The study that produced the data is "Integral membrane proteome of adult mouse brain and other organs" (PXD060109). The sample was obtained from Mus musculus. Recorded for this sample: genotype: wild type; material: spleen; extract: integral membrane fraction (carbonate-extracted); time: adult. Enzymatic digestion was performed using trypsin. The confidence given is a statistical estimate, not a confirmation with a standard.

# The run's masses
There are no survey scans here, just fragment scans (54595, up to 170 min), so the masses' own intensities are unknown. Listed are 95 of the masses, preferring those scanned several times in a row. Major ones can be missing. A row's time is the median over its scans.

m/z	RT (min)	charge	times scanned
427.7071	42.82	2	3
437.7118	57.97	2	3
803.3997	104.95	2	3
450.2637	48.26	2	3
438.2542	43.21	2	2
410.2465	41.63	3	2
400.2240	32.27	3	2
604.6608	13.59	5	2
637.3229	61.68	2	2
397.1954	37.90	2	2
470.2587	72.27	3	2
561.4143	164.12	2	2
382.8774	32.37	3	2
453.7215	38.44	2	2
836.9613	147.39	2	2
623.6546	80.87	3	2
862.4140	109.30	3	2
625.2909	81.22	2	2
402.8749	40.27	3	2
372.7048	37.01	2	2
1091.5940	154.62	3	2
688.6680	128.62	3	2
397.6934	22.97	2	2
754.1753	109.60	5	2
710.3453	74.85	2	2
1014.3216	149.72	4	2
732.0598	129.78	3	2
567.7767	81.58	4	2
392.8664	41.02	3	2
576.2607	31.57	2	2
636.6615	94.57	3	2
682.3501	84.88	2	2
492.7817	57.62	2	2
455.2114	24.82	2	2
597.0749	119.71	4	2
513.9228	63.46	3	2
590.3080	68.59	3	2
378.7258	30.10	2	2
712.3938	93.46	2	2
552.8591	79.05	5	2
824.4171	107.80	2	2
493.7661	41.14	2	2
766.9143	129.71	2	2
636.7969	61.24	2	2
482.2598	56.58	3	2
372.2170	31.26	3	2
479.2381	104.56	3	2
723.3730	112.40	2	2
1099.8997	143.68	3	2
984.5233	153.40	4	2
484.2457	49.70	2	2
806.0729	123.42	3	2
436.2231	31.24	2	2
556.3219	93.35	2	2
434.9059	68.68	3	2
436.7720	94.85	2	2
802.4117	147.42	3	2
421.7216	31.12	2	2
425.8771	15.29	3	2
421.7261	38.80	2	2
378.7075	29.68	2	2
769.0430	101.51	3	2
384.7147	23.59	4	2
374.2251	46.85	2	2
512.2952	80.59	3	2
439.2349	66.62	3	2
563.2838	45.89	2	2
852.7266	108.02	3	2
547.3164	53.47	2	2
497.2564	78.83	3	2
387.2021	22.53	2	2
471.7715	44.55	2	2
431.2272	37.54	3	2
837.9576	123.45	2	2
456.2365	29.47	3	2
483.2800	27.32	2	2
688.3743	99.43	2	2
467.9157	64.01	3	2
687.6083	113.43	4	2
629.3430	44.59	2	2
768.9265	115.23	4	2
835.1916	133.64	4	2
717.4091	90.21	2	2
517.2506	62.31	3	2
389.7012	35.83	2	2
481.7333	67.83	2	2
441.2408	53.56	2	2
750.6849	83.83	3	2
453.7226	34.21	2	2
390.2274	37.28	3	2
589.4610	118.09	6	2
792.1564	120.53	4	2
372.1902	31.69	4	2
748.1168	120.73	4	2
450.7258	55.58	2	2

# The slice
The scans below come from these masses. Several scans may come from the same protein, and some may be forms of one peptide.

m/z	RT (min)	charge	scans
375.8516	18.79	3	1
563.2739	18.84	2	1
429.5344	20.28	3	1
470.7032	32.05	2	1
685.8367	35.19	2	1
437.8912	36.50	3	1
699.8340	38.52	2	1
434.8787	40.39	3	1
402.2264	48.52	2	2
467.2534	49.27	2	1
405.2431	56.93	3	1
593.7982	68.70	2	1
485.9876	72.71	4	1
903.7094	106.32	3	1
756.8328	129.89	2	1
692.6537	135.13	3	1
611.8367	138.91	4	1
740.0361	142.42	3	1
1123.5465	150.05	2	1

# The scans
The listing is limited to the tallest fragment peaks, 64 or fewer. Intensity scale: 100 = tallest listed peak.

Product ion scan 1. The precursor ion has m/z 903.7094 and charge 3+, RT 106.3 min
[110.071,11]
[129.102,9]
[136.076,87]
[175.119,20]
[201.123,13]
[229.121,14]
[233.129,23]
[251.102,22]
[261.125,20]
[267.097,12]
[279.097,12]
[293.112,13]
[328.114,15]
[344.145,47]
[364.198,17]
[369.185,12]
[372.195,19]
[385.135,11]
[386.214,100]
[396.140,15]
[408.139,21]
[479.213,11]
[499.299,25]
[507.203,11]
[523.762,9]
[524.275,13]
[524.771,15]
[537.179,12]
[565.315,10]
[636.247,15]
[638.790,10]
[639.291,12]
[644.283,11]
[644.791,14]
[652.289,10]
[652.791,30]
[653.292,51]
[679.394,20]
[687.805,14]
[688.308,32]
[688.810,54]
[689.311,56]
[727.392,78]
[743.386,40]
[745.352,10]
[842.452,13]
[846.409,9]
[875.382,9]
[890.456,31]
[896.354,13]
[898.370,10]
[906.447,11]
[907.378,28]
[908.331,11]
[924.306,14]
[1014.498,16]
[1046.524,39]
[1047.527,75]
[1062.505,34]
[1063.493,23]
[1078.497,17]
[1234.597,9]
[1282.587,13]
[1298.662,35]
Best candidate: VEDYEPYPDDGM(+15.99)GYGDYPMLPNR
Confidence in the match: 0.98
Labelled peaks:
136.076	Imm-Y
175.119	y1
201.123	a2
229.121	b2
328.114	int. PDD
344.145	b3
364.198	y6++
369.185	y3-NH3
385.135	int. PDDG
386.214	y3
408.139	int. EDY
479.213	a4
499.299	y4
507.203	b4
537.179	int. EDYE
636.247	b5
727.392	y6
875.382	y16-CH4SO++
890.456	y7
898.370	y16-H2O++
907.378	y16++
1062.505	y9
1282.587	y11

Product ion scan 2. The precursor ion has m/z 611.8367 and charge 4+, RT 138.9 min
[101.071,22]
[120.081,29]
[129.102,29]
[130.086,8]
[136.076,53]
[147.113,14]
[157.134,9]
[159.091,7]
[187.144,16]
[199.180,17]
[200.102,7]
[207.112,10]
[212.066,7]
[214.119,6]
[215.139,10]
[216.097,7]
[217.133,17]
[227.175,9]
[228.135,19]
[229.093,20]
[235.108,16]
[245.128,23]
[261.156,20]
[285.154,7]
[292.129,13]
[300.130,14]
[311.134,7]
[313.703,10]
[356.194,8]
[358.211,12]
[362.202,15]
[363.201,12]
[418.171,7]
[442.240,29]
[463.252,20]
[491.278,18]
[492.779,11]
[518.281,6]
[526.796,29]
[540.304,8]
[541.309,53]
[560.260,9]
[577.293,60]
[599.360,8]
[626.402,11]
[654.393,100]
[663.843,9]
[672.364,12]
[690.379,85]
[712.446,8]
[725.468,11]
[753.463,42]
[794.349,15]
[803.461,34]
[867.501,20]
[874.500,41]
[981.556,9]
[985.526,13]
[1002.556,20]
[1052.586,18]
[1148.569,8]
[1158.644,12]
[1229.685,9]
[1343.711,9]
Best candidate: GRLDVLVNNAYAGVQAILNTTNK
Confidence in the match: 0.99
Labelled peaks:
101.071	Imm-Q
129.102	y1-H2O
130.086	y1-NH3
136.076	Imm-Y
147.113	y1
199.180	int. IL-CO
200.102	int. QA
207.112	int. AY-CO
214.119	int. VN
216.097	int. NT
227.175	int. IL
228.135	int. VQ
229.093	int. NN
235.108	int. AY
261.156	y2
285.154	int. GVQ
292.129	int. YAG
300.130	int. NNA
356.194	int. AGVQ
362.202	y3
442.240	b4
463.252	y4
491.278	b9++
492.779	y9-H2O++
518.281	b10-NH3++
526.796	b10++
541.309	b5
577.293	y5
626.402	a6
654.393	b6
663.843	b13-NH3++
672.364	b13++
690.379	y6
725.468	a7
753.463	b7
803.461	y7
867.501	b8
874.500	y8
981.556	b9
985.526	y9-NH3
1002.556	y9
1052.586	b10
1158.644	y11
1229.685	y12
1343.711	b13

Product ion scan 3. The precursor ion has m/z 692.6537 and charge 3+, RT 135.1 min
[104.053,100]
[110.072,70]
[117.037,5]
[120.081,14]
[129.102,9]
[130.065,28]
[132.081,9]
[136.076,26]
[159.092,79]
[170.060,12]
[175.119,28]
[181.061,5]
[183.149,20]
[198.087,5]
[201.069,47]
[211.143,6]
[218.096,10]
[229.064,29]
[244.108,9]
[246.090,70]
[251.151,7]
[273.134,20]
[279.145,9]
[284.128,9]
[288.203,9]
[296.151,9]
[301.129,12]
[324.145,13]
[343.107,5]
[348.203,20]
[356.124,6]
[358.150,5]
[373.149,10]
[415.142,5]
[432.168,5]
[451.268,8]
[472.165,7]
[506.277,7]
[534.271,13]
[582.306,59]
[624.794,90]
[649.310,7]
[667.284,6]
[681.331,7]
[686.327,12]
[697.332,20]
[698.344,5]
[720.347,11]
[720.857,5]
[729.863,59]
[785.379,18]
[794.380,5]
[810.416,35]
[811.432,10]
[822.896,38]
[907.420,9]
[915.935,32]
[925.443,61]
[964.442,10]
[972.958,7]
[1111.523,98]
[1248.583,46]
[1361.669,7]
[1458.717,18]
Best candidate: MNWGEPIHWDLDMYIR
Confidence in the match: 0.99
Labelled peaks:
104.053	Imm-M
110.072	Imm-H
136.076	Imm-Y
159.092	Imm-W
175.119	y1
183.149	int. PI-CO
211.143	int. PI
218.096	a2
229.064	b2-NH3
244.108	int. WG
246.090	b2
251.151	int. IH
273.134	int. NW-CO
288.203	y2
296.151	int. HW-CO
301.129	int. NW
324.145	int. HW
348.203	int. PIH
358.150	int. NWG
373.149	int. WGE
415.142	b3-NH3
432.168	b3
451.268	y3
472.165	b4-NH3
582.306	y4
624.794	y9++
649.310	int. PIHWD
681.331	y10++
697.332	y5
720.857	y11-H2O++
729.863	y11++
785.379	y12-H2O++
794.380	y12++
810.416	y6
822.896	y13++
915.935	y14++
925.443	y7
964.442	y15-NH3++
972.958	y15++
1111.523	y8
1248.583	y9
1361.669	y10
1458.717	y11

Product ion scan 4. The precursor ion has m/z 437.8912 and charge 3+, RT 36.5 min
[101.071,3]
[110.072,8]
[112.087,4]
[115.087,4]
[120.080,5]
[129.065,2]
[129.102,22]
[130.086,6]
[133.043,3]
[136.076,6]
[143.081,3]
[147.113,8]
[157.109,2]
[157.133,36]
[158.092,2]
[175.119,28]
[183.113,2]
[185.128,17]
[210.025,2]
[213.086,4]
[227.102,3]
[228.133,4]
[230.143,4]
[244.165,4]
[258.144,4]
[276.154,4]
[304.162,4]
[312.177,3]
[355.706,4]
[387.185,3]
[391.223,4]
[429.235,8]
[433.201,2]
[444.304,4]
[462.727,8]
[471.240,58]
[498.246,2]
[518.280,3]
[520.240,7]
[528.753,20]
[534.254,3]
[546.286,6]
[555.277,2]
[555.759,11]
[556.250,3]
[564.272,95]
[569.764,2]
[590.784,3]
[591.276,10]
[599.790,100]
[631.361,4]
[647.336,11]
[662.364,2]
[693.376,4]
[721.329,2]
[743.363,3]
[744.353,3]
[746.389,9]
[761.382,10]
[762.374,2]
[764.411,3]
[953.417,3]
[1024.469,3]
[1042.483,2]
Best candidate: LAADC(+57.02)AHELRR
Confidence in the match: 0.99
Labelled peaks:
110.072	Imm-H
112.087	Imm-R-NH3
115.087	int. AA-CO
133.043	Imm-C(cam)
143.081	int. AA
157.109	y1-H2O
157.133	a2
158.092	y1-NH3
175.119	y1
185.128	b2
355.706	y5++
391.223	y6++
444.304	y3
462.727	y7-NH3++
471.240	y7++
520.240	y8-NH3++
528.753	y8++
555.759	y9-NH3++
564.272	y9++
590.784	y10-H2O++
591.276	y10-NH3++
599.790	y10++
693.376	y5-NH3
764.411	y6-NH3

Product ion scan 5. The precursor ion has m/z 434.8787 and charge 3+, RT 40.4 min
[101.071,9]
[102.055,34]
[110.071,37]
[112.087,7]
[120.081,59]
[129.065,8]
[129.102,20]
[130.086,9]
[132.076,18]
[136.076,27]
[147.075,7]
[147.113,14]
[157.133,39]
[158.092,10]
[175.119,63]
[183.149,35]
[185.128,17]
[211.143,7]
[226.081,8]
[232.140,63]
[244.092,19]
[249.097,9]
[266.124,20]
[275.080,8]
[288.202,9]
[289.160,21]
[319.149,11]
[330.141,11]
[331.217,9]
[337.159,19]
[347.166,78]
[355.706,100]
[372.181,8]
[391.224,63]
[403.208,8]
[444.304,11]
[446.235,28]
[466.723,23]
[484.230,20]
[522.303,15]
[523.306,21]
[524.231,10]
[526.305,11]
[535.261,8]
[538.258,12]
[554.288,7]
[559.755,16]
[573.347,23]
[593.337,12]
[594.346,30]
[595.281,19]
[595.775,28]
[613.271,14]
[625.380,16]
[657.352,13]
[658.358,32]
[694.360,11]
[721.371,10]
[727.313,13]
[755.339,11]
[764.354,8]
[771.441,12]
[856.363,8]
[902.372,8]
Relative to scan 4, the neutral mass is about 9.04 Da lighter. The peaks in common include that scan's b2, y1, y3, y5++ and y6++. Shifted by that mass, divided by the ion's charge: scan 4's y7++ to 466.723, y8++ to 524.231, y9++ to 559.755.
Best candidate: LAADC(+47.98)AHELRR
Confidence in the match: 0.90
Labelled peaks:
102.055	Imm-E
110.071	Imm-H
112.087	Imm-R-NH3
157.133	a2
158.092	y1-NH3
175.119	y1
185.128	b2
331.217	y2
355.706	y5++
391.224	y6++
444.304	y3
466.723	y7++
524.231	y8++
559.755	y9++
573.347	y4

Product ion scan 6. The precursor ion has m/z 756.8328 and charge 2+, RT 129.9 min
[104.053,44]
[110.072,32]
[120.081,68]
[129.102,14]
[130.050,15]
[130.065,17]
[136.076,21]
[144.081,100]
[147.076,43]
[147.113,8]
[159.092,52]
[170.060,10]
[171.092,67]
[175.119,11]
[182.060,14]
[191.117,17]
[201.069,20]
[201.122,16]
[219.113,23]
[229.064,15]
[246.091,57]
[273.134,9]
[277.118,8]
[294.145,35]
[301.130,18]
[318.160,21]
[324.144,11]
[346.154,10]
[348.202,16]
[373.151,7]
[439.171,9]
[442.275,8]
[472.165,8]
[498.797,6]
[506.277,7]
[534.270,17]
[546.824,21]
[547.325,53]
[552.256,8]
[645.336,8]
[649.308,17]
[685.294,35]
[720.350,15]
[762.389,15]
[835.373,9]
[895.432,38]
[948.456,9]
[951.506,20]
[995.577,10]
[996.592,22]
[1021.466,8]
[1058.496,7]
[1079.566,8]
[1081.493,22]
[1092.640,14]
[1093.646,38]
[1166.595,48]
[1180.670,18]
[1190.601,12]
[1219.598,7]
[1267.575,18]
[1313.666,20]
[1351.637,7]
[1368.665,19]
Against scan 3, this peptide measures about 563.29 Da lighter. The peaks in common include that scan's b2. Moved by the same mass: that scan's y9 to 685.294 (y5 here), y11 to 895.432 (y7 here).
Best candidate: MNWGEPIHWDLD
Confidence in the match: 0.75
Labelled peaks:
104.053	Imm-M
110.072	Imm-H
159.092	Imm-W
229.064	b2-NH3
246.091	b2
348.202	int. PIH
373.151	int. WGE
439.171	int. HWD
472.165	b4-NH3
552.256	int. IHWD
649.308	int. PIHWD
685.294	y5
762.389	int. PIHWDL
895.432	y7
1081.493	y9
1267.575	y10

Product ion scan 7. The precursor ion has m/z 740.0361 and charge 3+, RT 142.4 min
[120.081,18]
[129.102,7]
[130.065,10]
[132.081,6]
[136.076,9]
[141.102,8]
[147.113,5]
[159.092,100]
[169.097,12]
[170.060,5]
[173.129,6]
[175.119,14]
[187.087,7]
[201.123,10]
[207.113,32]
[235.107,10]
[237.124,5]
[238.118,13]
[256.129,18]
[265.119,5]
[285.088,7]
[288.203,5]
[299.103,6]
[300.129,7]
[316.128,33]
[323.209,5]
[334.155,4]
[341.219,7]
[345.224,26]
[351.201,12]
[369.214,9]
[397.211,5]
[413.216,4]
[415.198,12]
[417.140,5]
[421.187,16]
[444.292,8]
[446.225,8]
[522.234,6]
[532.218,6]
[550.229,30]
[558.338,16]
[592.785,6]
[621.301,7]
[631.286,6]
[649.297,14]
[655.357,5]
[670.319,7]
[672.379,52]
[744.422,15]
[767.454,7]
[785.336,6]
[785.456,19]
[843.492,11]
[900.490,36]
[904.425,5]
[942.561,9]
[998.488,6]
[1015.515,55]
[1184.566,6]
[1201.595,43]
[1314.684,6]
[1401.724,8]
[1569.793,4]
Best candidate: SFWEVPASIWDDINNVGLR
Confidence in the match: 0.99
Labelled peaks:
120.081	Imm-F
141.102	int. PA-CO
159.092	Imm-W
169.097	int. PA
173.129	int. SI-CO
175.119	y1
201.123	int. SI
207.113	a2
235.107	b2
238.118	int. PAS-H2O
256.129	int. PAS
288.203	y2
316.128	int. WE
334.155	int. FW
345.224	y3
369.214	int. PASI
397.211	int. EVPA
415.198	int. WEV
417.140	int. WDD
421.187	b3
444.292	y4
522.234	a4
532.218	b4-H2O
550.229	b4
558.338	y5
592.785	y10-NH3++
621.301	a5
631.286	b5-H2O
649.297	b5
655.357	y6-NH3
670.319	int. PASIWD
672.379	y6
785.456	y7
900.490	y8
904.425	b8
998.488	y9-NH3
1015.515	y9
1184.566	y10-NH3
1201.595	y10
1314.684	y11
1401.724	y12
1569.793	y14
Probable co-eluting peptide: NGQLIQLPVAEIVVGDIAQIK, 3+, precursor 740.10. Ions: y1 147.113, b3 300.129, b4 413.216, y7 744.422, y8 843.492, y9 942.561

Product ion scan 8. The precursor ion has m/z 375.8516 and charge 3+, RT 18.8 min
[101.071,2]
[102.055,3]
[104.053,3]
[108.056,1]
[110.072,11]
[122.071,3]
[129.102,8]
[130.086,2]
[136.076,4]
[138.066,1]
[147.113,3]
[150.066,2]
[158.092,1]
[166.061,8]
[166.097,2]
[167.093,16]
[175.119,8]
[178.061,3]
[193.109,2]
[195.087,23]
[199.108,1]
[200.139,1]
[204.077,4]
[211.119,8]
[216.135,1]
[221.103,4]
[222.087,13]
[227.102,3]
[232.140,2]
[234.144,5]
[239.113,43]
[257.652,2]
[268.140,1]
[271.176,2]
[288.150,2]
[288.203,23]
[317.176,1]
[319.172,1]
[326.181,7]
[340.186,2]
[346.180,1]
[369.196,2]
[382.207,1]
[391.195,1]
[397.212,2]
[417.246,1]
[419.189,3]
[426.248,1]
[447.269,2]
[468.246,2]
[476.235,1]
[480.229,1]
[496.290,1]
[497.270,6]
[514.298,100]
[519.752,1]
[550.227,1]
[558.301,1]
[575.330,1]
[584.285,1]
Best candidate: AKAEEEAYSK
Confidence in the match: 0.90
Labelled peaks:
102.055	Imm-E
129.102	y1-H2O
130.086	y1-NH3
136.076	Imm-Y
147.113	y1
199.108	y3++
200.139	b2
216.135	y2-H2O
234.144	y2
271.176	b3
382.207	b4-H2O
397.212	y3
419.189	y7-H2O++
468.246	y4

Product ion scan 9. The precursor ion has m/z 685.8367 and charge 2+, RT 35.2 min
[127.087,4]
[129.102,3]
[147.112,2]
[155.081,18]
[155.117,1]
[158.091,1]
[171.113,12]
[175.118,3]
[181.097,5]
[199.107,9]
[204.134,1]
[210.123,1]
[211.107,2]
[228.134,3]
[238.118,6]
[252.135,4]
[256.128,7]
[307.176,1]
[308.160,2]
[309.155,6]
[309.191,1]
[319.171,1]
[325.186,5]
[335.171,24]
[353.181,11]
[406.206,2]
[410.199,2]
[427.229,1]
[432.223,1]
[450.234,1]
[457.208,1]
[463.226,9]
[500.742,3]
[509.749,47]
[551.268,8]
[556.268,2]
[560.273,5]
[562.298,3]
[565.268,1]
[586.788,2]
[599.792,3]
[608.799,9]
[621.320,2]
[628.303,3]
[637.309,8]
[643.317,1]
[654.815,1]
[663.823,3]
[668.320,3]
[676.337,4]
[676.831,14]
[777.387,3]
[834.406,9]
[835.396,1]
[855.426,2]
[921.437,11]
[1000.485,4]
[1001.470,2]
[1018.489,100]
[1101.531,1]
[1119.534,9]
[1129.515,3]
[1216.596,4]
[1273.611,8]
Best candidate: PGPTPSGTNVGSSGR
Confidence in the match: 0.99
Labelled peaks:
127.087	a2
155.081	b2
158.091	y1-NH3
171.113	int. PT-CO
175.118	y1
181.097	int. PT-H2O
199.107	int. PT
238.118	int. GPT-H2O
252.135	b3
256.128	int. GPT
319.171	y3
325.186	a4
335.171	b4-H2O
353.181	b4
406.206	y4
432.223	b5-H2O
450.234	b5
463.226	y5
500.742	y11-H2O++
509.749	y11++
551.268	y12-H2O++
556.268	int. PSGTNV
560.273	y12++
562.298	y6
599.792	y13-H2O++
608.799	y13++
628.303	y14-H2O++
637.309	y14++
676.337	y7
676.831	precursor-H2O++
777.387	y8
834.406	y9
921.437	y10
1000.485	y11-H2O
1001.470	y11-NH3
1018.489	y11
1101.531	y12-H2O
1119.534	y12
1216.596	y13
1273.611	y14

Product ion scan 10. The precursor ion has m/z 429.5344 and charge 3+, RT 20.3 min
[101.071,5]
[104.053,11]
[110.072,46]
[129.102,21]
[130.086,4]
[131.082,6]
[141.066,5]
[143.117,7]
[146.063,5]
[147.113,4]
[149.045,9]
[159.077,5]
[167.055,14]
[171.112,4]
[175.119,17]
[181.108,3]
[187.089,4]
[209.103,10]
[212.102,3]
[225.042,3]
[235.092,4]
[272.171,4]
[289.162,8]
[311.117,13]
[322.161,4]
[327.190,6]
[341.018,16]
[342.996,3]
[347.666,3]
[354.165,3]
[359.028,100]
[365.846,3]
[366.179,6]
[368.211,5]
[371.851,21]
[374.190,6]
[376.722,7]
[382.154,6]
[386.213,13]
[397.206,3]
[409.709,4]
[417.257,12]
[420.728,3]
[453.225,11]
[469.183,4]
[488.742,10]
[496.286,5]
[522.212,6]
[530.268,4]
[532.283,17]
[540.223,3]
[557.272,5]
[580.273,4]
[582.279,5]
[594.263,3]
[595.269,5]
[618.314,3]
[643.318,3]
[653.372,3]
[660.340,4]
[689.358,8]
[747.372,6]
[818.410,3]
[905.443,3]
Best candidate: (+42.01)-MHASASQDKNR
Confidence in the match: 0.99
Labelled peaks:
101.071	Imm-Q
104.053	Imm-M
110.072	Imm-H
146.063	a1
175.119	y1
289.162	y2
311.117	b2
322.161	y5-NH3++
371.851	y10+++
374.190	y6++
382.154	b3
409.709	y7++
417.257	y3
453.225	y8++
469.183	b4
488.742	y9++
522.212	b5-H2O
532.283	y4
540.223	b5
557.272	y10++
643.318	y5-NH3
660.340	y5
747.372	y6
818.410	y7
905.443	y8

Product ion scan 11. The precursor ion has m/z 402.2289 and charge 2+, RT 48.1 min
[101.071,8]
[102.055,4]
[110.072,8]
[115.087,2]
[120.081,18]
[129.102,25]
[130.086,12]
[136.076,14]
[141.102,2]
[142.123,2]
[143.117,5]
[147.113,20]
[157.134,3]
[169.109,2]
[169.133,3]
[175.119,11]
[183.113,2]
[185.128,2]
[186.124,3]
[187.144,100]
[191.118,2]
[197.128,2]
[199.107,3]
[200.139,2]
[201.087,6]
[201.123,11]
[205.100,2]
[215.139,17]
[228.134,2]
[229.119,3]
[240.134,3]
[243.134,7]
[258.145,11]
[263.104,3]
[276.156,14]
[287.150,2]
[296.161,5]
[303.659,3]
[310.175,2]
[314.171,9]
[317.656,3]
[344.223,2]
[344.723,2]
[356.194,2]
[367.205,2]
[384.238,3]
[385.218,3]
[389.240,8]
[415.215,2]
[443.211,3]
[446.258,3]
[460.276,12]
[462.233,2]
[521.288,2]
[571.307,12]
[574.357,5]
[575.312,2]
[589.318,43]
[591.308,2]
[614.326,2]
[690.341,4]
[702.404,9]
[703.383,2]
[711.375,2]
Best candidate: TLEALEK
Confidence in the match: 0.99
Labelled peaks:
102.055	Imm-E
129.102	y1-H2O
130.086	y1-NH3
147.113	y1
157.134	int. AL-CO
185.128	int. AL
187.144	a2
197.128	b2-H2O
201.087	int. EA
215.139	b2
243.134	int. LE
258.145	y2-H2O
276.156	y2
296.161	int. LEA-H2O
314.171	int. LEA
389.240	y3
415.215	b4
443.211	int. EALE
460.276	y4
571.307	y5-H2O
589.318	y5
702.404	y6

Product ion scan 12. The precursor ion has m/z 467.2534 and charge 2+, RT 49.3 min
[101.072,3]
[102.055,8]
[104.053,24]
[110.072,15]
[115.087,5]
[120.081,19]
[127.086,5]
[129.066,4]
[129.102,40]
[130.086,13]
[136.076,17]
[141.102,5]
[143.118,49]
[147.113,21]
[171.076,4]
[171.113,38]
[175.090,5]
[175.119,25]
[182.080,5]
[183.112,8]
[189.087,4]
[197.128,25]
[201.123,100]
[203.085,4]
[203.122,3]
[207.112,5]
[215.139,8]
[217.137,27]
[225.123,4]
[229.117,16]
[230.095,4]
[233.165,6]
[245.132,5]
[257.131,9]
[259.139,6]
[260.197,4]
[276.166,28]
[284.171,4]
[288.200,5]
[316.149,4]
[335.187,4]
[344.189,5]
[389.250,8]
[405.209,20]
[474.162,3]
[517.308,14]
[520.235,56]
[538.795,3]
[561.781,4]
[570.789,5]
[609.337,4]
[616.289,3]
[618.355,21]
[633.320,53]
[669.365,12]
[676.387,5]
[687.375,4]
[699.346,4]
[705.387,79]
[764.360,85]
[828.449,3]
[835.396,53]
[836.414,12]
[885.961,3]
Best candidate: DLSTQTIR
Confidence in the match: 0.98
Labelled peaks:
101.072	Imm-Q
175.119	y1
201.123	a2
229.117	b2
288.200	y2
316.149	b3
344.189	y6-H2O++
389.250	y3
517.308	y4
618.355	y5
687.375	y6-H2O
705.387	y6
Probable co-eluting peptide: VAMIDETR, 2+, precursor 467.74. Ions: b2 171.113, y2 276.166, y3 405.209, y4 520.235, y5 633.320, y6 764.360, y7 835.396

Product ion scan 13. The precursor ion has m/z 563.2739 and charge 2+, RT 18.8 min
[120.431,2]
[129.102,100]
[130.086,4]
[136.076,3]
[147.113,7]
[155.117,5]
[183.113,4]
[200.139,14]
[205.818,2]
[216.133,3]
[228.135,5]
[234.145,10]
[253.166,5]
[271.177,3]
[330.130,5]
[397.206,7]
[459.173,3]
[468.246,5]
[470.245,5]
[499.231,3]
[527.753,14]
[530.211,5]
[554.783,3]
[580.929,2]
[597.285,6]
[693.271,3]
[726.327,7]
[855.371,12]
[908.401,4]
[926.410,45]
Same neutral mass as scan 8, at another charge and at about the same time. Recurring here: scan 8's b2, b3, y1, y2, y3 and y4.
Best candidate: AKAEEEAYSK
Confidence in the match: 0.99
Labelled peaks:
129.102	y1-H2O
130.086	y1-NH3
136.076	Imm-Y
147.113	y1
183.113	b2-NH3
200.139	b2
216.133	y2-H2O
234.145	y2
253.166	b3-H2O
271.177	b3
330.130	int. AEE
397.206	y3
459.173	int. AEEE
468.246	y4
527.753	y9++
597.285	y5
726.327	y6
855.371	y7
908.401	y8-H2O
926.410	y8

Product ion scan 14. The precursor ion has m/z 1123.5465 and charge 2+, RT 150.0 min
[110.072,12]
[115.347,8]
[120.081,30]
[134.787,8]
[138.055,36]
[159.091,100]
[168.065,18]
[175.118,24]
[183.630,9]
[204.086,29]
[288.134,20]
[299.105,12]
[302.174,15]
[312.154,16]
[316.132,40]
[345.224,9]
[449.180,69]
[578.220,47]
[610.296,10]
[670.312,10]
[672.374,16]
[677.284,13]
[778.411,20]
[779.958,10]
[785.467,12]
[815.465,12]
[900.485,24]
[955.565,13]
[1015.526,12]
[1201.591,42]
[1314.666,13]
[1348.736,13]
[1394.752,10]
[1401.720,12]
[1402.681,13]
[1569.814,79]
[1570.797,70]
Compared with scan 7, the neutral mass is about 27.99 Da heavier. Shared peaks include scan 7's y6, y7, y8, y9, y10, y11, y12 and y14. Moved by the same mass: that scan's b3 to 449.180, b4 to 578.220, b5 to 677.284.
Best candidate: (+27.99)-SFWEVPASIWDDINNVGLR
Confidence in the match: 0.80
Lower-ranked matches: S(+27.99)FWEVPASIWDDINNVGLR (confidence 0.10)
Labelled peaks (first sequence):
120.081	Imm-F
159.091	Imm-W
175.118	y1
345.224	y3
449.180	b3
578.220	b4
670.312	int. PASIWD
672.374	y6
677.284	b5
785.467	y7
900.485	y8
1015.526	y9
1201.591	y10
1314.666	y11
1401.720	y12
1569.814	y14

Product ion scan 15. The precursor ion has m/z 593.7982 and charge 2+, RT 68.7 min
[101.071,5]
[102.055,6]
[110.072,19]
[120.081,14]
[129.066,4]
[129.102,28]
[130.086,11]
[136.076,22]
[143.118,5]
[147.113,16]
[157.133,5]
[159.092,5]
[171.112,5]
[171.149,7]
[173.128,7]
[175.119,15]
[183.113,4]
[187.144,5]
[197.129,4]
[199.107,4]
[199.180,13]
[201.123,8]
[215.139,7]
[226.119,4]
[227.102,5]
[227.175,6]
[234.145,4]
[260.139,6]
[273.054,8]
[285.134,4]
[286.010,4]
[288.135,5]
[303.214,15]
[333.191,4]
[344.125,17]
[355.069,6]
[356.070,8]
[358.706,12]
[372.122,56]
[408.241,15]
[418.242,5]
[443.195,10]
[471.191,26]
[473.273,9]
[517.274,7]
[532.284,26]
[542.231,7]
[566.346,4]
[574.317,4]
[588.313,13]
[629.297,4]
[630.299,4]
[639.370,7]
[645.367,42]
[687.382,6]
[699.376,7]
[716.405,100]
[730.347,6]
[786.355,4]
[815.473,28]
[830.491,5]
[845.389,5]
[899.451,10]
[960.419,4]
Best candidate: C(+39.99)EVVALNDRK
Confidence in the match: 0.75
Labelled peaks:
102.055	Imm-E
129.102	y1-H2O
130.086	y1-NH3
143.118	int. VA-CO
147.113	y1
171.112	int. VA
273.054	b2
303.214	y2
344.125	a3
358.706	y6++
372.122	b3
408.241	y7++
418.242	y3
443.195	a4
471.191	b4
532.284	y4
542.231	b5
645.367	y5
699.376	y6-NH3
716.405	y6
815.473	y7

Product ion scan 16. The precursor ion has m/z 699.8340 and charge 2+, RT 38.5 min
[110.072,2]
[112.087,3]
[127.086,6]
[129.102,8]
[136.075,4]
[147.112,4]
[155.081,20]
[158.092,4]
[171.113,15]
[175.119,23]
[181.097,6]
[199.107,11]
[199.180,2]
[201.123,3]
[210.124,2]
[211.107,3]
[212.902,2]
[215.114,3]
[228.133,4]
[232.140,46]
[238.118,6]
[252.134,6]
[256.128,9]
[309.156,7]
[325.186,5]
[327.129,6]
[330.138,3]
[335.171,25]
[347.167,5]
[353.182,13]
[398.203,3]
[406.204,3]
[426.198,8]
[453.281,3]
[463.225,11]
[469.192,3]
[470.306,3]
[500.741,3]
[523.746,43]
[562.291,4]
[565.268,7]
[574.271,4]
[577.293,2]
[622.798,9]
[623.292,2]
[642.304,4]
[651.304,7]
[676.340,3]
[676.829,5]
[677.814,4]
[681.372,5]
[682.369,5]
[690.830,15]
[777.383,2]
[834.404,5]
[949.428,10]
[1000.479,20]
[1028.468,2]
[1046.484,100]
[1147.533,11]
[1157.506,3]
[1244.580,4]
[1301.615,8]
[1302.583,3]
Compared with scan 9, the neutral mass is about 27.99 Da heavier. The peaks in common include scan 9's b4, y1, y4, y5, y6, y7, y8 and y9. Shifted by that mass, divided by the ion's charge: scan 9's y10 to 949.428, y11 to 1046.484, y11++ to 523.746, y12 to 1147.533, y12++ to 574.271.
Best candidate: PGPTPS(+27.99)GTNVGSSGR
Confidence in the match: 0.90
Labelled peaks:
112.087	Imm-R-NH3
127.086	a2
155.081	b2
158.092	y1-NH3
171.113	int. PT-CO
175.119	y1
181.097	int. PT-H2O
199.107	int. PT
215.114	y2-NH3
232.140	y2
238.118	int. GPT-H2O
252.134	b3
256.128	int. GPT
325.186	a4
335.171	b4-H2O
353.182	b4
406.204	y4
463.225	y5
523.746	y11++
562.291	y6
574.271	y12++
622.798	y13++
642.304	y14-H2O++
651.304	y14++
676.340	y7
690.830	precursor-H2O++
777.383	y8
834.404	y9
949.428	y10
1028.468	y11-H2O
1046.484	y11
1147.533	y12
1244.580	y13
1301.615	y14

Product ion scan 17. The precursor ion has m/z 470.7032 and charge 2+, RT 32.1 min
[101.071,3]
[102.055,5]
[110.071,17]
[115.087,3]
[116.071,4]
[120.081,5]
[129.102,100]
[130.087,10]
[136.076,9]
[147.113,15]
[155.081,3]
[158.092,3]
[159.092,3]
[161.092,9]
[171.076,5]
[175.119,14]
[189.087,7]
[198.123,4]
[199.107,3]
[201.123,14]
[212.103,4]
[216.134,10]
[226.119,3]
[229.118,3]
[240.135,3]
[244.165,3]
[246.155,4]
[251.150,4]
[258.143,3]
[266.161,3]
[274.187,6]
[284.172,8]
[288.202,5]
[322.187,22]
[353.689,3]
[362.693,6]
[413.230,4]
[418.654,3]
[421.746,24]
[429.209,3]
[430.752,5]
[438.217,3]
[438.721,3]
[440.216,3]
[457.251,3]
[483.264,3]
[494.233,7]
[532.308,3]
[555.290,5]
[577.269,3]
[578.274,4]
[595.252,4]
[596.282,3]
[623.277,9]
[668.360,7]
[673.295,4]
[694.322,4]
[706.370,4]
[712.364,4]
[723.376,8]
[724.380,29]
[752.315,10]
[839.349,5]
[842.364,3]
Best candidate: TSEEGDFR
Confidence in the match: 0.99
Labelled peaks:
102.055	Imm-E
120.081	Imm-F
158.092	y1-NH3
161.092	a2
171.076	b2-H2O
175.119	y1
189.087	b2
322.187	y2
494.233	y4
623.277	y5
752.315	y6
839.349	y7

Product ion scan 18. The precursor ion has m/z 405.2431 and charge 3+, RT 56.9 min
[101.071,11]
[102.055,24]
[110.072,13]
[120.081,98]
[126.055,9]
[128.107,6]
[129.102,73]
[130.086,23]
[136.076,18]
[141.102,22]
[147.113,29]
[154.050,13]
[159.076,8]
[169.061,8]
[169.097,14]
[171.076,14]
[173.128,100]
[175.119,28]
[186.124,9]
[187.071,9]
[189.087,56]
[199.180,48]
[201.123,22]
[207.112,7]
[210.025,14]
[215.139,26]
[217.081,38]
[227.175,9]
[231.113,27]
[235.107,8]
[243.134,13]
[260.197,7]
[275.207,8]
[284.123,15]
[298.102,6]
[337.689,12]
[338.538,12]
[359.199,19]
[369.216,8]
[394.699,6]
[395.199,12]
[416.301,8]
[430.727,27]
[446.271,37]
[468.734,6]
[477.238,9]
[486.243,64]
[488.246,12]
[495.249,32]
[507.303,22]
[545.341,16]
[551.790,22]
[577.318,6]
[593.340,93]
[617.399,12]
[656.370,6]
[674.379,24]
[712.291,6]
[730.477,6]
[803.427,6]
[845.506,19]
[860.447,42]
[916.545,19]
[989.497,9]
Best candidate: TVPADITQIKK
Confidence in the match: 0.99
Labelled peaks:
101.071	Imm-Q
129.102	y1-H2O
130.086	y1-NH3
147.113	y1
173.128	a2
201.123	b2
275.207	y2
338.538	y9+++
369.216	b4
507.303	y9++
617.399	y5
730.477	y6
845.506	y7
916.545	y8
Probable co-eluting peptide: LLEGEEERLK, 3+, precursor 405.89. Ions: b2 227.175, y2 260.197, y3 416.301, y4 545.341, y5 674.379, y6 803.427, y7 860.447

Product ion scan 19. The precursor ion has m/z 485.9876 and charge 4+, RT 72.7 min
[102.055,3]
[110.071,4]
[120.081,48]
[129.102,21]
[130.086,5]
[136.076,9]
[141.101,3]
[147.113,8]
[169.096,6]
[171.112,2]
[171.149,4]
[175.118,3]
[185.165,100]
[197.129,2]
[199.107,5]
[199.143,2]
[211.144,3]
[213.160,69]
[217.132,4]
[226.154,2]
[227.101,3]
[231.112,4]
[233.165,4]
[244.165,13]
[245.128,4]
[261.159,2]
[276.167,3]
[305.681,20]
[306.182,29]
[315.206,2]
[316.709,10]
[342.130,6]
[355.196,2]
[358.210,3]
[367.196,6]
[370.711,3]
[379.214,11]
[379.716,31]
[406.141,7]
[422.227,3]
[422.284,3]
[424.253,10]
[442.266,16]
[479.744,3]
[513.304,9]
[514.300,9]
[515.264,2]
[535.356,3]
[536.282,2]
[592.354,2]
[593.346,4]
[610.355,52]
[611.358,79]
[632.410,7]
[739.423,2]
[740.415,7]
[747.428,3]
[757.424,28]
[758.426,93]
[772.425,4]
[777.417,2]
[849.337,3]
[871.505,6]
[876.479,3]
Best candidate: EFM(+15.99)AKEDTPEDPLFKK
Confidence in the match: 0.90
Labelled peaks:
102.055	a1
120.081	Imm-F
129.102	y1-H2O
130.086	y1-NH3
147.113	y1
316.709	y5++
406.141	b3-H2O
422.284	y3
535.356	y4
632.410	y5
747.428	y6
849.337	b7-H2O
876.479	y7
Probable co-eluting peptide: VIFPAPTPK, 2+, precursor 485.29. Ions: b2 213.160, y2 244.165, y4 442.266, y5 513.304, y6 610.355, y7 757.424

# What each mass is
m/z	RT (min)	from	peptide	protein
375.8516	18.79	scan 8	AKAEEEAYSK	Irag1
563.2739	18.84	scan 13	AKAEEEAYSK	Irag1
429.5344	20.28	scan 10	(+42.01)-MHASASQDKNR	Mcemp1
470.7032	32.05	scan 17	TSEEGDFR	Jam3
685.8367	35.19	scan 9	PGPTPSGTNVGSSGR	Sec61b
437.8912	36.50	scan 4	LAADC(+57.02)AHELRR	Dhrs1
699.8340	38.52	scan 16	PGPTPS(+27.99)GTNVGSSGR	Sec61b
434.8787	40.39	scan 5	LAADC(+47.98)AHELRR	Dhrs1
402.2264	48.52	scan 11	TLEALEK	Mcemp1
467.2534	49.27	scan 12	DLSTQTIR	Dhodh
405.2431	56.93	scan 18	TVPADITQIKK	Mcemp1
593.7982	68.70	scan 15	C(+39.99)EVVALNDRK (uncertain)	Jam3, if the peptide is right
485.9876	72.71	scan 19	EFM(+15.99)AKEDTPEDPLFKK	Dhrs1
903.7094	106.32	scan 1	VEDYEPYPDDGM(+15.99)GYGDYPMLPNR	Ndufb8
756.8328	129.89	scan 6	MNWGEPIHWDLD (uncertain)	Ndufb8, if the peptide is right
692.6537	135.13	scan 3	MNWGEPIHWDLDMYIR	Ndufb8
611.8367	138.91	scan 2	GRLDVLVNNAYAGVQAILNTTNK	Dhrs1
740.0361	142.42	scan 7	SFWEVPASIWDDINNVGLR	Dhrs1
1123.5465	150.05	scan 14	(+27.99)-SFWEVPASIWDDINNVGLR (site uncertain)	Dhrs1

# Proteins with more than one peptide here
- Scans 1 and 3: 2 peptides of NADH dehydrogenase [ubiquinone] 1 beta subcomplex subunit 8, mitochondrial (Ndufb8, Q9D6J5). These scans cover residues 59-81 and 99-114 of its 186 residues. Scan 6 may belong here too.
- Scans 2, 4, 5, 7, 14 and 19: 4 peptides of Dehydrogenase/reductase SDR family member 1 (Dhrs1, Q99L04). These scans cover residues 84-125, 173-183 and 203-218 of its 313 residues.
- Scans 10, 11 and 18: 3 peptides of Mast cell-expressed membrane protein 1 (Mcemp1, Q9D8U6). These scans cover residues 1-11 and 158-175 of its 183 residues.